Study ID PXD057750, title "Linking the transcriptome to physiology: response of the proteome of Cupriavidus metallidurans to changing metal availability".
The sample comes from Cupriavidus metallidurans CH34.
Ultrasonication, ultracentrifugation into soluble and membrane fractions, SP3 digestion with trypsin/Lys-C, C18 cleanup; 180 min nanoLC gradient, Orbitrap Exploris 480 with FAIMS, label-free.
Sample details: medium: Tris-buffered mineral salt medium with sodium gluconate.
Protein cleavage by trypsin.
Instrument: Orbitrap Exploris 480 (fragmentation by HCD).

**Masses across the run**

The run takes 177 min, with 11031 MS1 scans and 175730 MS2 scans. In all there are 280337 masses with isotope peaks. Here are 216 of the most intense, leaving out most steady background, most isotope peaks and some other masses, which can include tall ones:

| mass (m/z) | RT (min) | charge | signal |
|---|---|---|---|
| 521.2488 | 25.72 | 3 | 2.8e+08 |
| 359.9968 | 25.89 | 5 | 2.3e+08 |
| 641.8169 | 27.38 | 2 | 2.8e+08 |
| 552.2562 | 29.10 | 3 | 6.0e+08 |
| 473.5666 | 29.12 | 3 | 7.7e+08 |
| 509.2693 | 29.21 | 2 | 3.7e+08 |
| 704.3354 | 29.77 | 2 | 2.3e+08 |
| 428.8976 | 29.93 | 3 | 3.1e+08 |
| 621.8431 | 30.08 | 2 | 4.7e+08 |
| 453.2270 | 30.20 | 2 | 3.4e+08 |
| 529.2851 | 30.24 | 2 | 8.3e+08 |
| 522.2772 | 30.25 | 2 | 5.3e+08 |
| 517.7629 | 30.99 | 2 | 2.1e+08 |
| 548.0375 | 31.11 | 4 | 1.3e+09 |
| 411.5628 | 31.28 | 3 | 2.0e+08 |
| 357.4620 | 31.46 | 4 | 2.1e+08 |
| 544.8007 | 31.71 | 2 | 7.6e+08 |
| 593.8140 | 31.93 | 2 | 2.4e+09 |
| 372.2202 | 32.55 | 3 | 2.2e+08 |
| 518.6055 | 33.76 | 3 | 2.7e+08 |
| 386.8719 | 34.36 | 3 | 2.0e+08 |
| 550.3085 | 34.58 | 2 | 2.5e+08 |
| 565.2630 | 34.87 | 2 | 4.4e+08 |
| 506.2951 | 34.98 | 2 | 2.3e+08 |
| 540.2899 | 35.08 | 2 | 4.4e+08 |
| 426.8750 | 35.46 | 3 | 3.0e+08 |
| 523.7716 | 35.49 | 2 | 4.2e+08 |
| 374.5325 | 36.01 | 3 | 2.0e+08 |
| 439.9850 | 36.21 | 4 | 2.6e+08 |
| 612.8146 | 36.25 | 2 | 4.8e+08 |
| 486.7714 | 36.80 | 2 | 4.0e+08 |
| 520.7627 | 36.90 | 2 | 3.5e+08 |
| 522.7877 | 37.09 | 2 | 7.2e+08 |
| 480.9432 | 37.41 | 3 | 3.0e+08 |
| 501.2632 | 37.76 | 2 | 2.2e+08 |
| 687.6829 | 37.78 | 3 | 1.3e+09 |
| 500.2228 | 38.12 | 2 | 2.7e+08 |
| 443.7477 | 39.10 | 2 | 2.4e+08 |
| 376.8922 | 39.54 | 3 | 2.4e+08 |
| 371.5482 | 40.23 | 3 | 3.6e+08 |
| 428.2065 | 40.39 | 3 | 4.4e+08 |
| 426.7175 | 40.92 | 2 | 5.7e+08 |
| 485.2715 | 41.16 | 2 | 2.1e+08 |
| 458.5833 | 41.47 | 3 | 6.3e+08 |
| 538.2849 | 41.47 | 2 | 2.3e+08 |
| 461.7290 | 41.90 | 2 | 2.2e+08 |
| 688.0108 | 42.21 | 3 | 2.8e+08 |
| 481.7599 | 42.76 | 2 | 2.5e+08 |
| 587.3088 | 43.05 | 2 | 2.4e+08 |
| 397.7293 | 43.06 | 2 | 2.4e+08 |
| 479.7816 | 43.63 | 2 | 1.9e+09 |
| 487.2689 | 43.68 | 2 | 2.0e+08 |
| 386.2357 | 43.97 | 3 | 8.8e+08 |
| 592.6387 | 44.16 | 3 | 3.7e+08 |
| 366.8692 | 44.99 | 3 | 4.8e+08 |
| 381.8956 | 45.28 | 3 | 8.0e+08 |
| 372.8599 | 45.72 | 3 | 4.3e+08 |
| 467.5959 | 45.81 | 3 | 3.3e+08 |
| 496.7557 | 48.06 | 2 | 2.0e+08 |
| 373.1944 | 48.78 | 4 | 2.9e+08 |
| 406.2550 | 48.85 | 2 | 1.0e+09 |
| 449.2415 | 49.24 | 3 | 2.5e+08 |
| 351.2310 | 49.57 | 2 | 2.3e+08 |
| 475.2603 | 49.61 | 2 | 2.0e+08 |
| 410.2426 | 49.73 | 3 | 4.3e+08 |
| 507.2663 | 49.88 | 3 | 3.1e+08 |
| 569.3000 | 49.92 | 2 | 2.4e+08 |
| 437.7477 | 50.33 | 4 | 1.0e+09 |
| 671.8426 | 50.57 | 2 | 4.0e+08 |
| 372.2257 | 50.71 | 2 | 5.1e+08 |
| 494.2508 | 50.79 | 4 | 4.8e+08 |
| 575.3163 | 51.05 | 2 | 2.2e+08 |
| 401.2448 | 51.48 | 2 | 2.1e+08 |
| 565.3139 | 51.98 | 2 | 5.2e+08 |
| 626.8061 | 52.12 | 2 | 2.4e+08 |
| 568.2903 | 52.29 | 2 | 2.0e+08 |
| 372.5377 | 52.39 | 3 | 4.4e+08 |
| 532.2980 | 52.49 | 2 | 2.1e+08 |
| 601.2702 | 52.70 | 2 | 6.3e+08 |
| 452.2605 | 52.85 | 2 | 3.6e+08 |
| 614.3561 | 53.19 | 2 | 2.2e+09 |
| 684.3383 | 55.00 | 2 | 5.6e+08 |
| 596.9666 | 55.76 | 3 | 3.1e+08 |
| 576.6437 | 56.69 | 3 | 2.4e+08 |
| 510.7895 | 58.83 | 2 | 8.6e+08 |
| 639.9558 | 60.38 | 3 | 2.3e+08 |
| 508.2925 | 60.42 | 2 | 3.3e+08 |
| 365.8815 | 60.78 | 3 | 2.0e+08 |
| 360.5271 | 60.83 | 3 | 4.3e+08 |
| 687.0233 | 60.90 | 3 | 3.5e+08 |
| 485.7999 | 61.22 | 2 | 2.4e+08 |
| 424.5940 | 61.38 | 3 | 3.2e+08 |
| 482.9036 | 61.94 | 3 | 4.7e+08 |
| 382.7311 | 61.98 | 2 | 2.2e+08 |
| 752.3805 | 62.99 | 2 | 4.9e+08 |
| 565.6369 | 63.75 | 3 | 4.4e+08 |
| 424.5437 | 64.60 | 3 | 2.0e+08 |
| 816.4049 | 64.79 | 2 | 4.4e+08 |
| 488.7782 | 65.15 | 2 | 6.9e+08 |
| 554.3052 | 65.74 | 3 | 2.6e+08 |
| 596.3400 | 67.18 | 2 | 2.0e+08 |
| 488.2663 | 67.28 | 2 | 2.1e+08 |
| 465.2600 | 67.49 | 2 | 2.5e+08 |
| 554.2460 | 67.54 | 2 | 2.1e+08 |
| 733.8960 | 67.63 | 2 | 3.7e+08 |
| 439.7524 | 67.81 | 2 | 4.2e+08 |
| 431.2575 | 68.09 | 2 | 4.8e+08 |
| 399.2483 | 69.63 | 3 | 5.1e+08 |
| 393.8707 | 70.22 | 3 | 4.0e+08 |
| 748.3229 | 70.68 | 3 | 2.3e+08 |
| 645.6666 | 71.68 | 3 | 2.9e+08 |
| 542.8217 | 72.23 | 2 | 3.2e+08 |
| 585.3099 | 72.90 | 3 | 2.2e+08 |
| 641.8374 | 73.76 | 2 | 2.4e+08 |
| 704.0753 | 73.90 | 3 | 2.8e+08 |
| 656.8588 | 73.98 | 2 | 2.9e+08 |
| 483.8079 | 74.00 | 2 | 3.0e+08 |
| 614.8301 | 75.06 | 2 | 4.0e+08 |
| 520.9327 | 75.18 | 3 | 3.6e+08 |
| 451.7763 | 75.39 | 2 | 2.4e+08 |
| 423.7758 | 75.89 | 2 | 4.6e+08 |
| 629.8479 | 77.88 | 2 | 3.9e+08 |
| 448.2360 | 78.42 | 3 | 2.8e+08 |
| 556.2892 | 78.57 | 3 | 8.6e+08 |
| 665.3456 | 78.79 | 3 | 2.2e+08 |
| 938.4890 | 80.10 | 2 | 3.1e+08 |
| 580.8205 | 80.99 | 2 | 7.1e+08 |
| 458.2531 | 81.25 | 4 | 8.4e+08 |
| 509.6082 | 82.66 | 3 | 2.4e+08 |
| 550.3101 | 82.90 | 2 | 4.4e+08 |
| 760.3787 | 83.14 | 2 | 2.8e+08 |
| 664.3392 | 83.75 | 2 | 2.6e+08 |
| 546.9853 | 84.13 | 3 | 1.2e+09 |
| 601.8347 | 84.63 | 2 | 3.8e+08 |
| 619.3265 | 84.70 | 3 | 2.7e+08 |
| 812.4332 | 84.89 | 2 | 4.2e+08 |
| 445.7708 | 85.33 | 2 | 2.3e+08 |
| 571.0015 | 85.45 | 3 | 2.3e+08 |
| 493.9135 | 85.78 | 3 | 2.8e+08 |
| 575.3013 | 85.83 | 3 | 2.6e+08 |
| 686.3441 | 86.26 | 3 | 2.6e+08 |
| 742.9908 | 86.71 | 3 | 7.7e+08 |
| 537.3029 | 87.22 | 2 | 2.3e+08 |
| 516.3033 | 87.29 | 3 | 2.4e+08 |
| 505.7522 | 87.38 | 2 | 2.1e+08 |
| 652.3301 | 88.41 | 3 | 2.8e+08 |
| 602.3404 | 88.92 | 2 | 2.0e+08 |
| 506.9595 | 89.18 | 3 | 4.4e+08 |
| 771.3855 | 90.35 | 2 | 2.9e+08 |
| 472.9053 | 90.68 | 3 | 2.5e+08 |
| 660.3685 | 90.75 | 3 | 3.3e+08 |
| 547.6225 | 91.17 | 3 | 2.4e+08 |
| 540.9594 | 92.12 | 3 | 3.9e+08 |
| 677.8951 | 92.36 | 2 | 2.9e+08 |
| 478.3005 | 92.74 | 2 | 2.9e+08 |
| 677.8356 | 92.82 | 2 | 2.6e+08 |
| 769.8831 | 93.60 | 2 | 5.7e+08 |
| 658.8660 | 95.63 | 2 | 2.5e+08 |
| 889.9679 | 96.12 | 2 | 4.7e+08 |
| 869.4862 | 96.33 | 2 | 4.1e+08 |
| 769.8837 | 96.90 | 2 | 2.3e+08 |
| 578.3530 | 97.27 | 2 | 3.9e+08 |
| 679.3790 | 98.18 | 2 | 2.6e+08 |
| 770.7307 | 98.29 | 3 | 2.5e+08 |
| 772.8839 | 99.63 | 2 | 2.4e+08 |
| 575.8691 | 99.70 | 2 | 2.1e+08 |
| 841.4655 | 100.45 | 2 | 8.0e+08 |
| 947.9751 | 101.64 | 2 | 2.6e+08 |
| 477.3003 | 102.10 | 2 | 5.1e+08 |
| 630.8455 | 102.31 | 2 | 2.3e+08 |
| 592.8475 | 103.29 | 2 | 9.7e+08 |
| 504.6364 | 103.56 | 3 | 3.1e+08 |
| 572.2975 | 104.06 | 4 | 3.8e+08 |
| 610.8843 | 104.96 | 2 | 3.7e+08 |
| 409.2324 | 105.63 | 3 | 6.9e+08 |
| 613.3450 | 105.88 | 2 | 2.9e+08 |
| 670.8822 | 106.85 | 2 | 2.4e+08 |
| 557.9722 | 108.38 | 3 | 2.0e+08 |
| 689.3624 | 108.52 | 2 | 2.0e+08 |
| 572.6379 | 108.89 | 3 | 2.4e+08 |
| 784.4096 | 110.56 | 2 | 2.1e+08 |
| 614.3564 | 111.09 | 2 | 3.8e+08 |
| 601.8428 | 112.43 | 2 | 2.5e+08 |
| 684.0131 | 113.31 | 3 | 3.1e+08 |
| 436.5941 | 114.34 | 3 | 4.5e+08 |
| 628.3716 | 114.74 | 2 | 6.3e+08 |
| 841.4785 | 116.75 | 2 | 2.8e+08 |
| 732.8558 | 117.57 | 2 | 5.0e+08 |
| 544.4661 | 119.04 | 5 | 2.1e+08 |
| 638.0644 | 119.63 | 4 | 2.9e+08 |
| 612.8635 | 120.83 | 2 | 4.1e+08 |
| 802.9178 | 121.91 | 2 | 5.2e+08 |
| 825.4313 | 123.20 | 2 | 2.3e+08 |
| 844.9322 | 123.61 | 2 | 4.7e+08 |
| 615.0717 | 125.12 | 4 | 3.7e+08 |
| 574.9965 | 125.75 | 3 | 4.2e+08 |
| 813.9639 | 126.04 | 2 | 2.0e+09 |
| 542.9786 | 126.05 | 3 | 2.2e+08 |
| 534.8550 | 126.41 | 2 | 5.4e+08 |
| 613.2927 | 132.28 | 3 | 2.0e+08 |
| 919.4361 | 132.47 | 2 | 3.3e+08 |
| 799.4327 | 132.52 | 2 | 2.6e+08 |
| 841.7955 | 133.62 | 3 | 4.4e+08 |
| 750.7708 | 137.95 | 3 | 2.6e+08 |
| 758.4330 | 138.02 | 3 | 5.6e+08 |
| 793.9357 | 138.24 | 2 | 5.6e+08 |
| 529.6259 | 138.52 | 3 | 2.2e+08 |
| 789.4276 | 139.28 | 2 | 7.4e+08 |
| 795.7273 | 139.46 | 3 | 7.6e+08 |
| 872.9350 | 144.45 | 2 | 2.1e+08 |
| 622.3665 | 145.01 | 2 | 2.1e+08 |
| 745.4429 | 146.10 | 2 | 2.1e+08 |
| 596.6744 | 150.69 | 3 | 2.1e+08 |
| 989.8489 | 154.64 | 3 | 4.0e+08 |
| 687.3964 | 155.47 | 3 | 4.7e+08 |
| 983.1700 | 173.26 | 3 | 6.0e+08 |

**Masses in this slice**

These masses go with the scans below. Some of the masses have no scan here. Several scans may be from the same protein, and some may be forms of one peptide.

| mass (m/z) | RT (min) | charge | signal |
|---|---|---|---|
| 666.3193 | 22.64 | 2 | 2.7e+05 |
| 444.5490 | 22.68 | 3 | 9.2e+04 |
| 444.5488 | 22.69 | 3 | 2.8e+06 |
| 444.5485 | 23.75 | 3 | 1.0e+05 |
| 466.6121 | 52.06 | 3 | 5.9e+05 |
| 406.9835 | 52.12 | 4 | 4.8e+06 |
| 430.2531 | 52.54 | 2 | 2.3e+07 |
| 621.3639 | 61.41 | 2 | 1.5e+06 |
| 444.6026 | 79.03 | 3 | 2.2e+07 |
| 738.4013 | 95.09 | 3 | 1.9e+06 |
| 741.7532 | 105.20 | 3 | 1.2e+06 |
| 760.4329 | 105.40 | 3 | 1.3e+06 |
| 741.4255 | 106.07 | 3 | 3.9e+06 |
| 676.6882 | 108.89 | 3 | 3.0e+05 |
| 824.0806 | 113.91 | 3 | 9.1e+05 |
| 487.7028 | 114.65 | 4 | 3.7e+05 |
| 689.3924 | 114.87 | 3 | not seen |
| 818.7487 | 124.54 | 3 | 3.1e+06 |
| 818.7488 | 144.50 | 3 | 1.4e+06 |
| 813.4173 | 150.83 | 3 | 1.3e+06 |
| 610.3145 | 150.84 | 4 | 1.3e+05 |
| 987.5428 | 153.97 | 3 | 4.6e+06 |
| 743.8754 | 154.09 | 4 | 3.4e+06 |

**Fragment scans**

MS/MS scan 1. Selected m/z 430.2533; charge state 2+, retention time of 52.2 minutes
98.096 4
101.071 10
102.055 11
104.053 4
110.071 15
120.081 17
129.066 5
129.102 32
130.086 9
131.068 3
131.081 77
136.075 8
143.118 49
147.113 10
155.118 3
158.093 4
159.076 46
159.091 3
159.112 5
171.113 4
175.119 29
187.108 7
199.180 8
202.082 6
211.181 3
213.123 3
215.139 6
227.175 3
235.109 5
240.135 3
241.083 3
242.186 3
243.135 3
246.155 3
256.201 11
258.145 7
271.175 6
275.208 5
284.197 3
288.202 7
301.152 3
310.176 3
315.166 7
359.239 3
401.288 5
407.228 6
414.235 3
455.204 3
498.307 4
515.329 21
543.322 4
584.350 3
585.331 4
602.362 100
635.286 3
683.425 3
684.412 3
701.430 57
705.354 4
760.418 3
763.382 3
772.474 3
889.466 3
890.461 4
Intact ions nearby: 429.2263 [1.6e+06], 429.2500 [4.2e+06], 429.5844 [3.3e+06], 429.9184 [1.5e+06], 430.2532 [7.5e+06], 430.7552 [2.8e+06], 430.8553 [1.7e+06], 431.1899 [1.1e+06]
Annotated peaks: 175.12 = y1 +R, 288.20 = y2 +L, 401.29 = y3 +L, 515.33 = y4 +N, 602.36 = y5 +S, 701.43 = y6 +V, 772.47 = y7 +A, 159.08 = b2 +SA, 258.15 = b3 +V, 158.09 = y1-17, 271.18 = y2-17, 498.31 = y4-17, 584.35 = y5-18, 585.33 = y5-17, 683.43 = y6-18, 240.14 = b3-18, 131.08 = a2, 143.12 = internal AV-28, 159.11 = internal VS-28, 171.11 = internal AV, 187.11 = internal VS, 199.18 = internal LL-28, 202.08 = internal SN, 227.18 = internal LL, 301.15 = internal VSN, 315.17 = internal SNL, 414.24 = internal VSNL
Sequence: SAVSNLLR, secure, 99%
Source protein: Exonuclease involved in chromosome partitioning ParB (parB, Q1LHK1)

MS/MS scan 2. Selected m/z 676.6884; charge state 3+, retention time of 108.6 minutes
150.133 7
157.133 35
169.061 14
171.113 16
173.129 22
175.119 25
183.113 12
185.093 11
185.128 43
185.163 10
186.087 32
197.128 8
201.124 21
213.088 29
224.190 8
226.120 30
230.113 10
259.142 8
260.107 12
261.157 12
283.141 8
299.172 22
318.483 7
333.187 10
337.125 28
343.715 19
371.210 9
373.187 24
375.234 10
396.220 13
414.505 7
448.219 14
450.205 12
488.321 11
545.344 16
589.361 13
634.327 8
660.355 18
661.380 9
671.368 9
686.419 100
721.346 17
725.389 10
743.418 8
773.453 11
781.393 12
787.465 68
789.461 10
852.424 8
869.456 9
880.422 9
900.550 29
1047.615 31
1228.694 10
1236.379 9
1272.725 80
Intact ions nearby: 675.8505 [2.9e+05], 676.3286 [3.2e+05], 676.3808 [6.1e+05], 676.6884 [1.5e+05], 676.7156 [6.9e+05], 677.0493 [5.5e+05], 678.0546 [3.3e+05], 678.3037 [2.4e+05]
Annotated peaks: 175.12 = y1 +R, 488.32 = y4 +VLT, 545.34 = y5 +G, 773.45 = y7 +LD, 186.09 = b2 +GQ, 299.17 = b3 +L, 259.14 = y2-17, 169.06 = b2-17
Sequence: GQLTIHFASNDALDGVLTR, probable, 90%
Source protein: Exonuclease involved in chromosome partitioning ParB (parB, Q1LHK1)

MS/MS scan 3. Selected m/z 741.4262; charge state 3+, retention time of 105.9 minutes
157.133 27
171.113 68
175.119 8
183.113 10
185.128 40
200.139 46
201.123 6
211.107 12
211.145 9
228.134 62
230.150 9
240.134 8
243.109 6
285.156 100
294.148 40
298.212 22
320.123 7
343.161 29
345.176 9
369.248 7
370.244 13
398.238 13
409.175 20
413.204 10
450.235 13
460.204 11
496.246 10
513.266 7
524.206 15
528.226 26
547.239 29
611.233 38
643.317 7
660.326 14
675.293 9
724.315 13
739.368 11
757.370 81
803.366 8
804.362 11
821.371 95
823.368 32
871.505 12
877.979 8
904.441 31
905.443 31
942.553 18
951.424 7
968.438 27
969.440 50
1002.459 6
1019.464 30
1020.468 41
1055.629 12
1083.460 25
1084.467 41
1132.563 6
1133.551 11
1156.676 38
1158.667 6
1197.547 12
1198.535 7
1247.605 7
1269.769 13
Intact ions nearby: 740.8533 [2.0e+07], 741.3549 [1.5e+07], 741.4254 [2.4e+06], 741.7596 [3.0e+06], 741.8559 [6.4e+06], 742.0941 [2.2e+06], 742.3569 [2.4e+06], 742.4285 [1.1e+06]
Annotated peaks: 175.12 = y1 +R, 871.51 = y7, 942.55 = y8 +A, 1055.63 = y9 +L, 1156.68 = y10 +T, 1269.77 = y11 +I, 877.98 = y16^2, 185.13 = b2 +AL, 298.21 = b3 +L, 369.25 = b4 +A, 157.13 = a2
Sequence: ALLAVDGANQITLANQIVNKR, probable, 90%
Source protein: Exonuclease involved in chromosome partitioning ParB (parB, Q1LHK1)
Probably co-isolated: GLNLDFPLSDDM[Oxidation]K [z=2] - 171.11 = b2, 285.16 = b3, 294.15 = y2, 398.24 = b4, 409.18 = y3, 513.27 = b5, 524.21 = y4, 611.23 = y5, 724.32 = y6, 821.37 = y7, 968.44 = y8, 1083.46 = y9

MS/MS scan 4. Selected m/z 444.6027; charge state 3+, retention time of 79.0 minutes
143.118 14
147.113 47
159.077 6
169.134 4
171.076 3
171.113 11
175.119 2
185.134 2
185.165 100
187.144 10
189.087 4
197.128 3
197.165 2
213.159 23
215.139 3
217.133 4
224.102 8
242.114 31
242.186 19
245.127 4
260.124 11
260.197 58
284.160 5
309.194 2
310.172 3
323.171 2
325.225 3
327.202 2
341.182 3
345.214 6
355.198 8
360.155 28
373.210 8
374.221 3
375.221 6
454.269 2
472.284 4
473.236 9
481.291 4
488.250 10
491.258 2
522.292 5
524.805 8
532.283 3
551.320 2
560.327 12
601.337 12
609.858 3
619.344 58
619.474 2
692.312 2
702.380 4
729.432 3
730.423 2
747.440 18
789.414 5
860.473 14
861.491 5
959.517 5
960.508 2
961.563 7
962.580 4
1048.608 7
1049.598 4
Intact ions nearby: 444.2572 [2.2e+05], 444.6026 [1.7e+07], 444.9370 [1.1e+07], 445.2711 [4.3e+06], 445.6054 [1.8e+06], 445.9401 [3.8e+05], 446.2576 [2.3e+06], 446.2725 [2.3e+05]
Annotated peaks: 147.11 = y1 +K, 260.20 = y2 +L, 375.22 = y3 +D, 522.29 = y4 +F, 619.34 = y5 +P, 310.17 = y5^2, 747.44 = y6 +K, 374.22 = y6^2, 961.56 = y8 +TL, 481.29 = y8^2, 1048.61 = y9 +S, 524.81 = y9^2, 560.33 = y10^2 +A, 609.86 = y11^2 +V, 213.16 = b2 +LV, 472.28 = b5 +AST, 242.19 = y2-18, 601.34 = y5-18, 729.43 = y6-18, 730.42 = y6-17, 551.32 = y10-18^2, 454.27 = b5-18, 185.17 = a2, 143.12 = internal VA-28, 159.08 = internal AS, 171.08 = internal ST-18, 171.11 = internal VA, 187.14 = internal TL-28, 189.09 = internal ST, 197.13 = internal TL-18, 215.14 = internal TL, 217.13 = internal PF-28, 242.11 = internal AST-18, 245.13 = internal PF, 260.12 = internal AST, 360.16 = internal PFD, 373.21 = internal ASTL, 473.24 = internal PFDL, 488.25 = internal KPFD
Sequence: LVASTLKPFDLK, secure, 99%
Source protein: Exonuclease involved in chromosome partitioning ParB (parB, Q1LHK1)

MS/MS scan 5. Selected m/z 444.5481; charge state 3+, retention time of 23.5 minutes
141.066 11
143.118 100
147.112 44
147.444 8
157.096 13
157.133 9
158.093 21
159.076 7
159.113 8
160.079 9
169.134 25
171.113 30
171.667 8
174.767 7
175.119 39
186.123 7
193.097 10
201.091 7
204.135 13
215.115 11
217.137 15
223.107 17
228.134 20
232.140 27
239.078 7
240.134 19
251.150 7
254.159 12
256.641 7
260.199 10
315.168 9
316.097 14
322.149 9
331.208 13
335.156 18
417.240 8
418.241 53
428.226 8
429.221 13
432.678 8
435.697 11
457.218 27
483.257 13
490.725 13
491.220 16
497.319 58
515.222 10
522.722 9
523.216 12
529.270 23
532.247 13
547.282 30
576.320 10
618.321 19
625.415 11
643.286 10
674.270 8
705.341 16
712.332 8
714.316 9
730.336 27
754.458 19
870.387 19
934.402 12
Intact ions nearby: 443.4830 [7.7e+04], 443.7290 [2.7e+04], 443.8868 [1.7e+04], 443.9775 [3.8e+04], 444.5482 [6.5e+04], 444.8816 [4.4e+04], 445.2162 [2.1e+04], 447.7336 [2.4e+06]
Annotated peaks: 175.12 = y1 +R, 232.14 = y2 +G, 331.21 = y3 +V, 418.24 = y4 +S, 547.28 = y5 +E, 618.32 = y6 +A, 515.22 = b4, 643.29 = b5 +Q, 322.15 = b5^2, 714.32 = b6 +A, 158.09 = y1-17, 215.12 = y2-17, 529.27 = y5-18
Sequence: FTHEQAAESVGR, secure, 99%
Source protein: Exonuclease involved in chromosome partitioning ParB (parB, Q1LHK1)

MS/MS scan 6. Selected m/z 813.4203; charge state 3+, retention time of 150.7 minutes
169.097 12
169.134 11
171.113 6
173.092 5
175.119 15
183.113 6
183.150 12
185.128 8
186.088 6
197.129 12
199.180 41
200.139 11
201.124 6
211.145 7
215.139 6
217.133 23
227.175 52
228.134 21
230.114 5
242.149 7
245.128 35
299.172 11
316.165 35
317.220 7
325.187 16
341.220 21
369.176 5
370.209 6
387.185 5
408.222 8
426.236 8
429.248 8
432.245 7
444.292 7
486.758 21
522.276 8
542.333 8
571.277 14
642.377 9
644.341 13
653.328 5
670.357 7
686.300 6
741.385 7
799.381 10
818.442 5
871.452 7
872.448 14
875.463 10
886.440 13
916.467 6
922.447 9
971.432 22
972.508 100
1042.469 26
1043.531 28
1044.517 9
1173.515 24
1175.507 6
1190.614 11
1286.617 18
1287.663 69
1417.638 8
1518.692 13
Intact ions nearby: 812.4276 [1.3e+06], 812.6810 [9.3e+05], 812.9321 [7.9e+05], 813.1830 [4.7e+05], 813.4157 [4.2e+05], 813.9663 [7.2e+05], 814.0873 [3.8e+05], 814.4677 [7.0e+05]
Annotated peaks: 175.12 = y1 +R, 571.28 = y5, 686.30 = y6 +D, 799.38 = y7 +L, 971.43 = y9 +GD, 1042.47 = y10 +A, 1173.52 = y11 +M, 1286.62 = y12 +L, 1417.64 = y13 +M, 1518.69 = y14 +T, 227.18 = b2 +LL, 341.22 = b3 +N, 199.18 = a2, 299.17 = internal NLA, 325.19 = internal PVQ, 370.21 = internal NLAA, 426.24 = internal PVQT, 670.36 = internal PVQTML
Sequence: LLNLAAPVQTMLMAGDLDMGHAR, secure, 99%
Source protein: Exonuclease involved in chromosome partitioning ParB (parB, Q1LHK1)
Probably co-isolated: LIIPFAPGGTTDIVGR [z=2] - 444.29 = y4, 818.44 = y8, 875.46 = y9, 972.51 = y10, 1190.61 = y12, 1287.66 = y13

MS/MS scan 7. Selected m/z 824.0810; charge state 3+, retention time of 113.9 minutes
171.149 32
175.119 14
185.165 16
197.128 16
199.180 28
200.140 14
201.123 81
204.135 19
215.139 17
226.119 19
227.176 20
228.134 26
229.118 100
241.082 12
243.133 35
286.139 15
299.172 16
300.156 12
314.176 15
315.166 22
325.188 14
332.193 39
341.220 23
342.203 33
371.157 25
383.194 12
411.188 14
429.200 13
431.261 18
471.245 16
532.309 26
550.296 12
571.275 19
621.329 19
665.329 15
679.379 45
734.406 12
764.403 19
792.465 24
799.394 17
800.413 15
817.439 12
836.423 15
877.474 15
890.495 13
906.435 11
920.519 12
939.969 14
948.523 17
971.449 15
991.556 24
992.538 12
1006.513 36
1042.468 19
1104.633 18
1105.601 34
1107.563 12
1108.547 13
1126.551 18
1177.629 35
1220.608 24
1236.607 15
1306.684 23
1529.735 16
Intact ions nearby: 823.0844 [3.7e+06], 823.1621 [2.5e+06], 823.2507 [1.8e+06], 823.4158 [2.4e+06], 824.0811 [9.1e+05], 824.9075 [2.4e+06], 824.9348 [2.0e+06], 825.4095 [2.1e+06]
Relative to scan 6, the neutral mass is about 31.98 Da heavier. The peaks in common include that scan's b2, b3, y1, y5, y7, y9 and y10.
Annotated peaks: 175.12 = y1 +R, 571.28 = y5, 286.14 = y5^2, 799.39 = y7 +LD, 971.45 = y9 +GD, 1042.47 = y10 +A, 227.18 = b2 +LL, 341.22 = b3 +N, 199.18 = a2
Sequence: LLNLAAPVQTM[Oxidation]LM[Oxidation]AGDLDMGHAR, probable, 90%
Source protein: Exonuclease involved in chromosome partitioning ParB (parB, Q1LHK1)
Probably co-isolated: EEGLDVEIVDFAGGAK [z=2] - 332.19 = y4, 429.20 = b4, 550.30 = y6, 665.33 = y7, 877.47 = y9

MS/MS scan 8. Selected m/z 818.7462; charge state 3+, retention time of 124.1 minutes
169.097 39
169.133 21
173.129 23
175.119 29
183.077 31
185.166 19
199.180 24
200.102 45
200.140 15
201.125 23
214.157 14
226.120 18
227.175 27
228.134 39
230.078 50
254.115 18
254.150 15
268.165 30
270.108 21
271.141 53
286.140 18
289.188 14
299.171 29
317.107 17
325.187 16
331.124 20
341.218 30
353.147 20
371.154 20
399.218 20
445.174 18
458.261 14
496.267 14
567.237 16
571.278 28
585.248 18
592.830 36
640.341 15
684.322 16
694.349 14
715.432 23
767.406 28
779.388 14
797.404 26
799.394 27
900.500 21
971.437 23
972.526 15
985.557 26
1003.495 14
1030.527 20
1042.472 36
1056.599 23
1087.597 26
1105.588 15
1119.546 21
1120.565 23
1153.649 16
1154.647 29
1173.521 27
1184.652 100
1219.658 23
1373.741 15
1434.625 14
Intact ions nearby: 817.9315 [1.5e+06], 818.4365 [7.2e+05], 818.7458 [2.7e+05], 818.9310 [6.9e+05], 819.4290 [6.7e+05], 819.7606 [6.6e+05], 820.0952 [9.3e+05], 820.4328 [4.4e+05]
Relative to scan 7, the neutral mass is about 16.00 Da lighter. Shared peaks include that scan's b2, b3, y1, y5, y5^2, y7, y9 and y10.
Annotated peaks: 175.12 = y1 +R, 571.28 = y5, 286.14 = y5^2, 799.39 = y7 +LD, 971.44 = y9 +GD, 1042.47 = y10 +A, 1173.52 = y11 +M, 227.18 = b2 +LL, 341.22 = b3 +N, 199.18 = a2
Sequence: LLNLAAPVQTM[Oxidation]LMAGDLDMGHAR, probable, 85%; LLNLAAPVQTMLM[Oxidation]AGDLDMGHAR, outside chance, 5%
The peaks do not settle the modification site.
Source protein: Exonuclease involved in chromosome partitioning ParB (parB, Q1LHK1)
Probably co-isolated: DNTPAVINM[Oxidation]SIVPGDTVDVIVAAK [z=3] - 230.08 = b2, 289.19 = y3, 331.12 = b3, 715.43 = y7, 1087.60 = y11, 1184.65 = y12

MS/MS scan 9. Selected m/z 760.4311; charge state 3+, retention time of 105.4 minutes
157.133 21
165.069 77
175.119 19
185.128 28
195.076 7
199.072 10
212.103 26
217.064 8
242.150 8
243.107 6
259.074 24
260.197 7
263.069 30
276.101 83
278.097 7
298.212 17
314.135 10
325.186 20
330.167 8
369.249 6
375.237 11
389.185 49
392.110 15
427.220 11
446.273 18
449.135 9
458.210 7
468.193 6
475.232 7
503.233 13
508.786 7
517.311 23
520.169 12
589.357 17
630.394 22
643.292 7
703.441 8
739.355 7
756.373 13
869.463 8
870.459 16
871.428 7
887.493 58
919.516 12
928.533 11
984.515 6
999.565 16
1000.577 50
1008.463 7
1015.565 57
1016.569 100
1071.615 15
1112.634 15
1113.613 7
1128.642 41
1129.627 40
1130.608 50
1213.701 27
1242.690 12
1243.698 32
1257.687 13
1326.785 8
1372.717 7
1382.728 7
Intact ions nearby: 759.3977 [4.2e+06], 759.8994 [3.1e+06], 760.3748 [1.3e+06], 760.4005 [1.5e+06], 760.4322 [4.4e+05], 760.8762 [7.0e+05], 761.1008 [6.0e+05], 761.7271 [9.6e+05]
Annotated peaks: 175.12 = y1 +R, 928.53 = y7, 999.57 = y8 +A, 1213.70 = y10 +TL, 1326.79 = y11 +I, 185.13 = b2 +AL, 298.21 = b3 +L, 369.25 = b4 +A, 157.13 = a2
Sequence: ALLAVDGANQITLANQIVNK[Carbamidomethyl]R, outside chance, 35%
Source protein: Exonuclease involved in chromosome partitioning ParB (parB, Q1LHK1), if the peptide is right

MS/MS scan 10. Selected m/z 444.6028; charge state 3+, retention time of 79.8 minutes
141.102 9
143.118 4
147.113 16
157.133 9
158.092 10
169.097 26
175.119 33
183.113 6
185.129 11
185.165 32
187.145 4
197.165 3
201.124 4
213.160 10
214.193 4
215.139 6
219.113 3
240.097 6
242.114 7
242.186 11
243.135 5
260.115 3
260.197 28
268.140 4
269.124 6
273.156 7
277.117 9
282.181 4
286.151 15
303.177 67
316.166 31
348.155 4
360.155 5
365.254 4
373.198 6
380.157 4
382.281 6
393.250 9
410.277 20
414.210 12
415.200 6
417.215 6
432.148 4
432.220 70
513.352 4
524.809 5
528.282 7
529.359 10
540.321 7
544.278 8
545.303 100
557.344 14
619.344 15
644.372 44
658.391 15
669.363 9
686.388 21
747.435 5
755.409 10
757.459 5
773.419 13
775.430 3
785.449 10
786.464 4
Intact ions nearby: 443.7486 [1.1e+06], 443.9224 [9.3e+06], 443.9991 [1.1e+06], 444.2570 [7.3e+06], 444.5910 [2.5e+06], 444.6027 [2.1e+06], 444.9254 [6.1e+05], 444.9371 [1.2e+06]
The same precursor as scan 4. Recurring here: that scan's b2, y1, y2, y5, y6 and y9^2.
Annotated peaks: 147.11 = y1 +K, 260.20 = y2 +L, 619.34 = y5 +PFD, 747.44 = y6 +K, 524.81 = y9^2 +STL, 213.16 = b2 +LV, 185.17 = a2
Sequence: LVASTLKPFDLK, probable, 90%
Source protein: Exonuclease involved in chromosome partitioning ParB (parB, Q1LHK1)
Probably co-isolated: KLPAFEVLEQR [z=3] - 175.12 = y1, 242.19 = b2, 303.18 = y2, 410.28 = b4, 432.22 = y3, 545.30 = y4, 557.34 = b5, 644.37 = y5, 686.39 = b6, 773.42 = y6

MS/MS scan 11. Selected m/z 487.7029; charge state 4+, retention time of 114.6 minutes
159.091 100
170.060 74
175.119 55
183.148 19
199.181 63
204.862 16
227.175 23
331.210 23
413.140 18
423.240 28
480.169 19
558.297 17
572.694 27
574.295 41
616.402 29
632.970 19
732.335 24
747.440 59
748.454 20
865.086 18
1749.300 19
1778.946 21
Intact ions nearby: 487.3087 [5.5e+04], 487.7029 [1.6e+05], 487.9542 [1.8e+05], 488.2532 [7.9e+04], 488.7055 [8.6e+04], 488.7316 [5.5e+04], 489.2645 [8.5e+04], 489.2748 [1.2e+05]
Annotated peaks: no ion series assigned
Sequence: not identified

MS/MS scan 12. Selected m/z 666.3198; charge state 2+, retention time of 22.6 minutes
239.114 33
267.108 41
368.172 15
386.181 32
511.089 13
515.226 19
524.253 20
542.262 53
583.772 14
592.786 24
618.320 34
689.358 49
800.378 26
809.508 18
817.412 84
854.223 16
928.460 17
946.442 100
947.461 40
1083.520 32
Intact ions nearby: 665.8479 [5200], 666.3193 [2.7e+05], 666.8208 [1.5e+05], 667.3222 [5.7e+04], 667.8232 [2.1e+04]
Annotated peaks: 618.32 = y6, 689.36 = y7 +A, 817.41 = y8 +Q, 1083.52 = y10 +HE, 542.26 = y10^2, 592.79 = y11^2 +T, 386.18 = b3 +FTH, 515.23 = b4 +E, 800.38 = y8-17, 928.46 = y9-18, 583.77 = y11-18^2, 368.17 = b3-18, 239.11 = internal TH, 267.11 = internal HE
Sequence: FTHEQAAESVGR, secure, 99%
Source protein: Exonuclease involved in chromosome partitioning ParB (parB, Q1LHK1)

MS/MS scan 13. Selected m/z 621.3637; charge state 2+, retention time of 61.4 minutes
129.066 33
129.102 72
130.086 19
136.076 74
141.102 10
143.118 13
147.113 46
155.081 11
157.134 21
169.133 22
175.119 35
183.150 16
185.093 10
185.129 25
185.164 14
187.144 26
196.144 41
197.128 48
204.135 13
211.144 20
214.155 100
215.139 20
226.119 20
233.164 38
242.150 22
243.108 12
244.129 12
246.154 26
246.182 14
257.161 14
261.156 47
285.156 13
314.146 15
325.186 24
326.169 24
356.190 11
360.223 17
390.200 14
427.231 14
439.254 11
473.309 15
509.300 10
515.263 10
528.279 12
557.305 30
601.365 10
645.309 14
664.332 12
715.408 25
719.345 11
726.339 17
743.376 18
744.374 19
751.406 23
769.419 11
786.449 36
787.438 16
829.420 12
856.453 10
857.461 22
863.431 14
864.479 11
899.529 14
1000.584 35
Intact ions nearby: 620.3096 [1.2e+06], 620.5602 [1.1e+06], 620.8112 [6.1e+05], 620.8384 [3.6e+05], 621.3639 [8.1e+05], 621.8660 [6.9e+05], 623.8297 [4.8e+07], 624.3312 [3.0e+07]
Annotated peaks: 147.11 = y1 +K, 261.16 = y2 +N, 360.22 = y3 +V, 473.31 = y4 +I, 601.37 = y5 +Q, 715.41 = y6 +N, 786.45 = y7 +A, 899.53 = y8 +L, 1000.58 = y9 +T, 242.15 = b2 +QI, 769.42 = b7, 129.10 = y1-18, 130.09 = y1-17, 244.13 = y2-17, 325.19 = b3-18, 326.17 = b3-17, 439.25 = b4-17, 751.41 = b7-18, 214.16 = a2, 314.15 = internal ANQ, 356.19 = internal NQI, 427.23 = internal LANQ
Sequence: QITLANQIVNK, secure, 99%
Source protein: Exonuclease involved in chromosome partitioning ParB (parB, Q1LHK1)

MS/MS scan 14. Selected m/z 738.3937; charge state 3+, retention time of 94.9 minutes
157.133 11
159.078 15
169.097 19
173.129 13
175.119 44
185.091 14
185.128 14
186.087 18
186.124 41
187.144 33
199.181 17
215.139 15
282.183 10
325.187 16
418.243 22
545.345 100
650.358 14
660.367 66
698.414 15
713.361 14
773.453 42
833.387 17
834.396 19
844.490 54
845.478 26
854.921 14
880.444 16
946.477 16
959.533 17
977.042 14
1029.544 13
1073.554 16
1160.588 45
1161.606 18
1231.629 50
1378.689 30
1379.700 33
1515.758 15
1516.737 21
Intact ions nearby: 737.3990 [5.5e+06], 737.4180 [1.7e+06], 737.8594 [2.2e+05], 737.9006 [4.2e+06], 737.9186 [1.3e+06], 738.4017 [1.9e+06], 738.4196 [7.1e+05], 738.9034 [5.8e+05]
Compared with scan 2, this peptide measures about 185.12 Da heavier. Recurring here: that scan's y1, y5 and y7.
Annotated peaks: 175.12 = y1 +R, 545.35 = y5, 660.37 = y6 +D, 773.45 = y7 +L, 844.49 = y8 +A, 1073.55 = y10 +ND, 1160.59 = y11 +S, 1231.63 = y12 +A, 1378.69 = y13 +F, 1515.76 = y14 +H, 186.12 = b2 +GK, 698.41 = b7, 418.24 = b8^2 +H, 169.10 = b2-17, 854.92 = b17-17^2, 157.13 = internal AL-28, 159.08 = internal AS, 185.13 = internal AL, 186.09 = internal GQ, 187.14 = internal LT-28, 215.14 = internal LT, 1379.70 = y13 13C
Sequence: GKGQLTIHFASNDALDGVLTR, secure, 99%
Source protein: Exonuclease involved in chromosome partitioning ParB (parB, Q1LHK1)

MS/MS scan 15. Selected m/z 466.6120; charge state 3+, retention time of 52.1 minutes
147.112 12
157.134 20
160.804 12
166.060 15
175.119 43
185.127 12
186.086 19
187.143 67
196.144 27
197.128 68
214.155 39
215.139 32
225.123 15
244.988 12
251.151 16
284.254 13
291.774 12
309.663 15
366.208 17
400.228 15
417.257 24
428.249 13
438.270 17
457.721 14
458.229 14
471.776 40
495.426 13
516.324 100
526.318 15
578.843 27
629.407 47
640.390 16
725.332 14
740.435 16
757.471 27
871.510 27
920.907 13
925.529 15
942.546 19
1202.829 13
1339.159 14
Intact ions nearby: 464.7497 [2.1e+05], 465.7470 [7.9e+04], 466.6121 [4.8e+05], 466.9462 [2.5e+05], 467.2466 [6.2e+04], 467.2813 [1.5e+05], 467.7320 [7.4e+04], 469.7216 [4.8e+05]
Compared with scan 13, this peptide measures about 156.10 Da heavier. Moved by the same mass: scan 13's y2 to 417.26 (y3 here), y3 to 516.32 (y4 here), y4 to 629.41 (y5 here), y5 to 757.47 (y6 here), y6 to 871.51 (y7 here).
Annotated peaks: 175.12 = y1 +R, 417.26 = y3 +NK, 516.32 = y4 +V, 629.41 = y5 +I, 757.47 = y6 +Q, 871.51 = y7 +N, 942.55 = y8 +A, 471.78 = y8^2, 578.84 = y10^2 +TL, 400.23 = y3-17, 740.44 = y6-17, 225.12 = b2-17, 438.27 = b4-18, 214.16 = a2, 157.13 = internal LA-28, 185.13 = internal LA, 186.09 = internal AN, 187.14 = internal IT-28, 197.13 = internal IT-18, 215.14 = internal IT
Sequence: QITLANQIVNKR, secure, 99%
Source protein: Exonuclease involved in chromosome partitioning ParB (parB, Q1LHK1)

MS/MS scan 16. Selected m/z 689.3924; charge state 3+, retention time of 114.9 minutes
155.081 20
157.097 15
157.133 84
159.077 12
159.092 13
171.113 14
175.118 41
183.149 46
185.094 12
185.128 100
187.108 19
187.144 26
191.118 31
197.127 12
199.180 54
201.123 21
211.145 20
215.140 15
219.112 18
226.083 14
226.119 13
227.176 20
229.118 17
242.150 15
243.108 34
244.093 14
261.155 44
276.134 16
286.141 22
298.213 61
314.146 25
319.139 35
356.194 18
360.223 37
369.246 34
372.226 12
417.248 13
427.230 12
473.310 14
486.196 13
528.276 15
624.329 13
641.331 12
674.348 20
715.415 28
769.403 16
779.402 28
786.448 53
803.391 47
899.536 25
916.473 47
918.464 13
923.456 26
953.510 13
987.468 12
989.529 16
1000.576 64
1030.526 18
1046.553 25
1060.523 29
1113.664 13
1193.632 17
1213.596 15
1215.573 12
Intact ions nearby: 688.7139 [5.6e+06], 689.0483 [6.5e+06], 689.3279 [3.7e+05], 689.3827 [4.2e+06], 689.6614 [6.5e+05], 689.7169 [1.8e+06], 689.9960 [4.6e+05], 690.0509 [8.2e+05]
Against scan 3, the neutral mass is about 156.10 Da lighter. The peaks in common include that scan's b2, b3 and b4. Moved by the same mass: that scan's y7 to 715.42 (y6 here), y8 to 786.45 (y7 here), y9 to 899.54 (y8 here), y10 to 1000.58 (y9 here), y11 to 1113.66 (y10 here).
Annotated peaks: 261.16 = y2 +NK, 360.22 = y3 +V, 473.31 = y4 +I, 715.42 = y6 +NQ, 786.45 = y7 +A, 899.54 = y8 +L, 1000.58 = y9 +T, 1113.66 = y10 +I, 185.13 = b2 +AL, 298.21 = b3 +L, 369.25 = b4 +A, 953.51 = b10, 157.13 = a2, 243.11 = internal GAN, 244.09 = internal DGA, 286.14 = internal AVD, 314.15 = internal ANQ, 356.19 = internal NQI, 427.23 = internal ANQI
Sequence: ALLAVDGANQITLANQIVNK, secure, 99%
Source protein: Exonuclease involved in chromosome partitioning ParB (parB, Q1LHK1)

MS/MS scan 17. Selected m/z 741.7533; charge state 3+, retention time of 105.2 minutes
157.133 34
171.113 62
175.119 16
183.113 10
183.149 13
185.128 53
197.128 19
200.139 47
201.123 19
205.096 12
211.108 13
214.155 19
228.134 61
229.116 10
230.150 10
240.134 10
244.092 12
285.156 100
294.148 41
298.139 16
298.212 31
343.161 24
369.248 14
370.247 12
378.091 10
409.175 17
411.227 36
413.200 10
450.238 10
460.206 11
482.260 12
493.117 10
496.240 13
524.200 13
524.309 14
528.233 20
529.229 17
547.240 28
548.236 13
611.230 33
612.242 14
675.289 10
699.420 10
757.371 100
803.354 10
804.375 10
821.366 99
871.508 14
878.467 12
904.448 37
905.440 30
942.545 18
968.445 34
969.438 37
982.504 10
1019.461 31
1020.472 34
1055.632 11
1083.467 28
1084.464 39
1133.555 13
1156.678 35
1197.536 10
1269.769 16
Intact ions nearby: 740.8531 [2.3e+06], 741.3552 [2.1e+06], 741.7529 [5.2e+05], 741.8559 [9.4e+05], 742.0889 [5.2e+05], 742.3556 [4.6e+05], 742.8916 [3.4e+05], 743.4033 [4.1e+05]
Compared with scan 3, the neutral mass is about 0.98 Da heavier. The peaks in common include scan 3's b3, b4, y1, y7, y8, y9, y10 and y11. Shifted by that mass, divided by the ion's charge: scan 3's y16^2 to 878.47.
Annotated peaks: 175.12 = y1 +R, 871.51 = y7, 942.55 = y8 +A, 1055.63 = y9 +L, 1156.68 = y10 +T, 1269.77 = y11 +I, 699.42 = y12^2 +Q, 878.47 = y16^2, 185.13 = b2 +AL, 298.21 = b3 +L, 369.25 = b4 +A, 157.13 = a2
Sequence: ALLAVDGAN[Deamidated]QITLANQIVNKR, probable, 90%; ALLAVDGANQ[Deamidated]ITLANQIVNKR, outside chance, 5%
The peaks do not settle the modification site.
Source protein: Exonuclease involved in chromosome partitioning ParB (parB, Q1LHK1)

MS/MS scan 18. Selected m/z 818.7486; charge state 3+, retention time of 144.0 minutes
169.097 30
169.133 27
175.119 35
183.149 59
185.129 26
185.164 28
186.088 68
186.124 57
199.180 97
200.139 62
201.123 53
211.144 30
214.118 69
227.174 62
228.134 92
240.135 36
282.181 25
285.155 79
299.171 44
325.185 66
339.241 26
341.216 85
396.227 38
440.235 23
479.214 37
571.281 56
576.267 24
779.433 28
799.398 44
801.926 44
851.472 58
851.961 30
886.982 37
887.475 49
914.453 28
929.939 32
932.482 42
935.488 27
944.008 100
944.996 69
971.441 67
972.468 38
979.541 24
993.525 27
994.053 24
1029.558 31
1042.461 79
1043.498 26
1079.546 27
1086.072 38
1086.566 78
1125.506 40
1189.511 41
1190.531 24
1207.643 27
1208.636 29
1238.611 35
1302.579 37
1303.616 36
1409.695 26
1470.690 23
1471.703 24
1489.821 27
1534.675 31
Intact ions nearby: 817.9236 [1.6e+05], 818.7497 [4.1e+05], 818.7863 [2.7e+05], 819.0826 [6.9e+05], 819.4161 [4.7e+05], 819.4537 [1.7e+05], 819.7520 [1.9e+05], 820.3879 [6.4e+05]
Same precursor as scan 8, but 20 min later. A modification may sit on another residue here, which would move the fragments between the two sites. The peaks in common include that scan's b2, b3, y1, y5, y7, y9 and y10.
Annotated peaks: 175.12 = y1 +R, 440.24 = y4 +GHA, 571.28 = y5 +M, 799.40 = y7 +LD, 971.44 = y9 +GD, 1042.46 = y10 +A, 1189.51 = y11 +M[Oxidation], 1302.58 = y12 +L, 1534.68 = y14 +TM, 929.94 = y17^2 +PVQ, 227.17 = b2 +LL, 341.22 = b3 +N, 1125.51 = y11-64, 199.18 = a2, 240.14 = internal AAP, 299.17 = internal NLA, 325.19 = internal PVQ, 396.23 = internal APVQ
Sequence: LLNLAAPVQTMLM[Oxidation]AGDLDMGHAR, secure, 99%
Source protein: Exonuclease involved in chromosome partitioning ParB (parB, Q1LHK1)

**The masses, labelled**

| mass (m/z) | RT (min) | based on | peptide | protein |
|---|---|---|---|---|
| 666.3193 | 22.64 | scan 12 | FTHEQAAESVGR | parB |
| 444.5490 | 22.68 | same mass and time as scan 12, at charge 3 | FTHEQAAESVGR | parB |
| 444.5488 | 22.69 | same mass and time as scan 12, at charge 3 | FTHEQAAESVGR | parB |
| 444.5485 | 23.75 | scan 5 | FTHEQAAESVGR | parB |
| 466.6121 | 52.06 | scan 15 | QITLANQIVNKR | parB |
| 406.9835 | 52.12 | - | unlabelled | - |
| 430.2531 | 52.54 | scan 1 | SAVSNLLR | parB |
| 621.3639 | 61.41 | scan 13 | QITLANQIVNK | parB |
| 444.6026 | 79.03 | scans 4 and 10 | LVASTLKPFDLK | parB |
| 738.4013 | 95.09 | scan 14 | GKGQLTIHFASNDALDGVLTR | parB |
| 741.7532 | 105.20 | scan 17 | ALLAVDGAN[Deamidated]QITLANQIVNKR (site uncertain) | parB |
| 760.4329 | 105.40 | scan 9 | ALLAVDGANQITLANQIVNK[Carbamidomethyl]R (only a guess) | parB, if the peptide is right |
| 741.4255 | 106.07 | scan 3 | ALLAVDGANQITLANQIVNKR | parB |
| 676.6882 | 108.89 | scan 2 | GQLTIHFASNDALDGVLTR | parB |
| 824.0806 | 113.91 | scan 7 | LLNLAAPVQTM[Oxidation]LM[Oxidation]AGDLDMGHAR | parB |
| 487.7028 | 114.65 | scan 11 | unlabelled | - |
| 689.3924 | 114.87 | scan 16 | ALLAVDGANQITLANQIVNK | parB |
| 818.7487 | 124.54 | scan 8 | LLNLAAPVQTM[Oxidation]LMAGDLDMGHAR (site uncertain) | parB |
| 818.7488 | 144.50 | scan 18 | LLNLAAPVQTMLM[Oxidation]AGDLDMGHAR | parB |
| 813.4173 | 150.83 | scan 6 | LLNLAAPVQTMLMAGDLDMGHAR | parB |
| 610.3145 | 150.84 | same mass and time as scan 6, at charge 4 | LLNLAAPVQTMLMAGDLDMGHAR | parB |
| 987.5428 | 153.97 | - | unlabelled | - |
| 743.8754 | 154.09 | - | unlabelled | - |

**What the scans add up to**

- Scans 1, 2, 3, 4, 5, 6, 7, 8, 10, 12, 13, 14, 15, 16, 17 and 18: 10 peptides of Exonuclease involved in chromosome partitioning ParB (parB, Q1LHK1). These scans cover residues 151-162, 165-216, 225-236 and 272-292 of its 300 residues. Scan 9 may belong here too.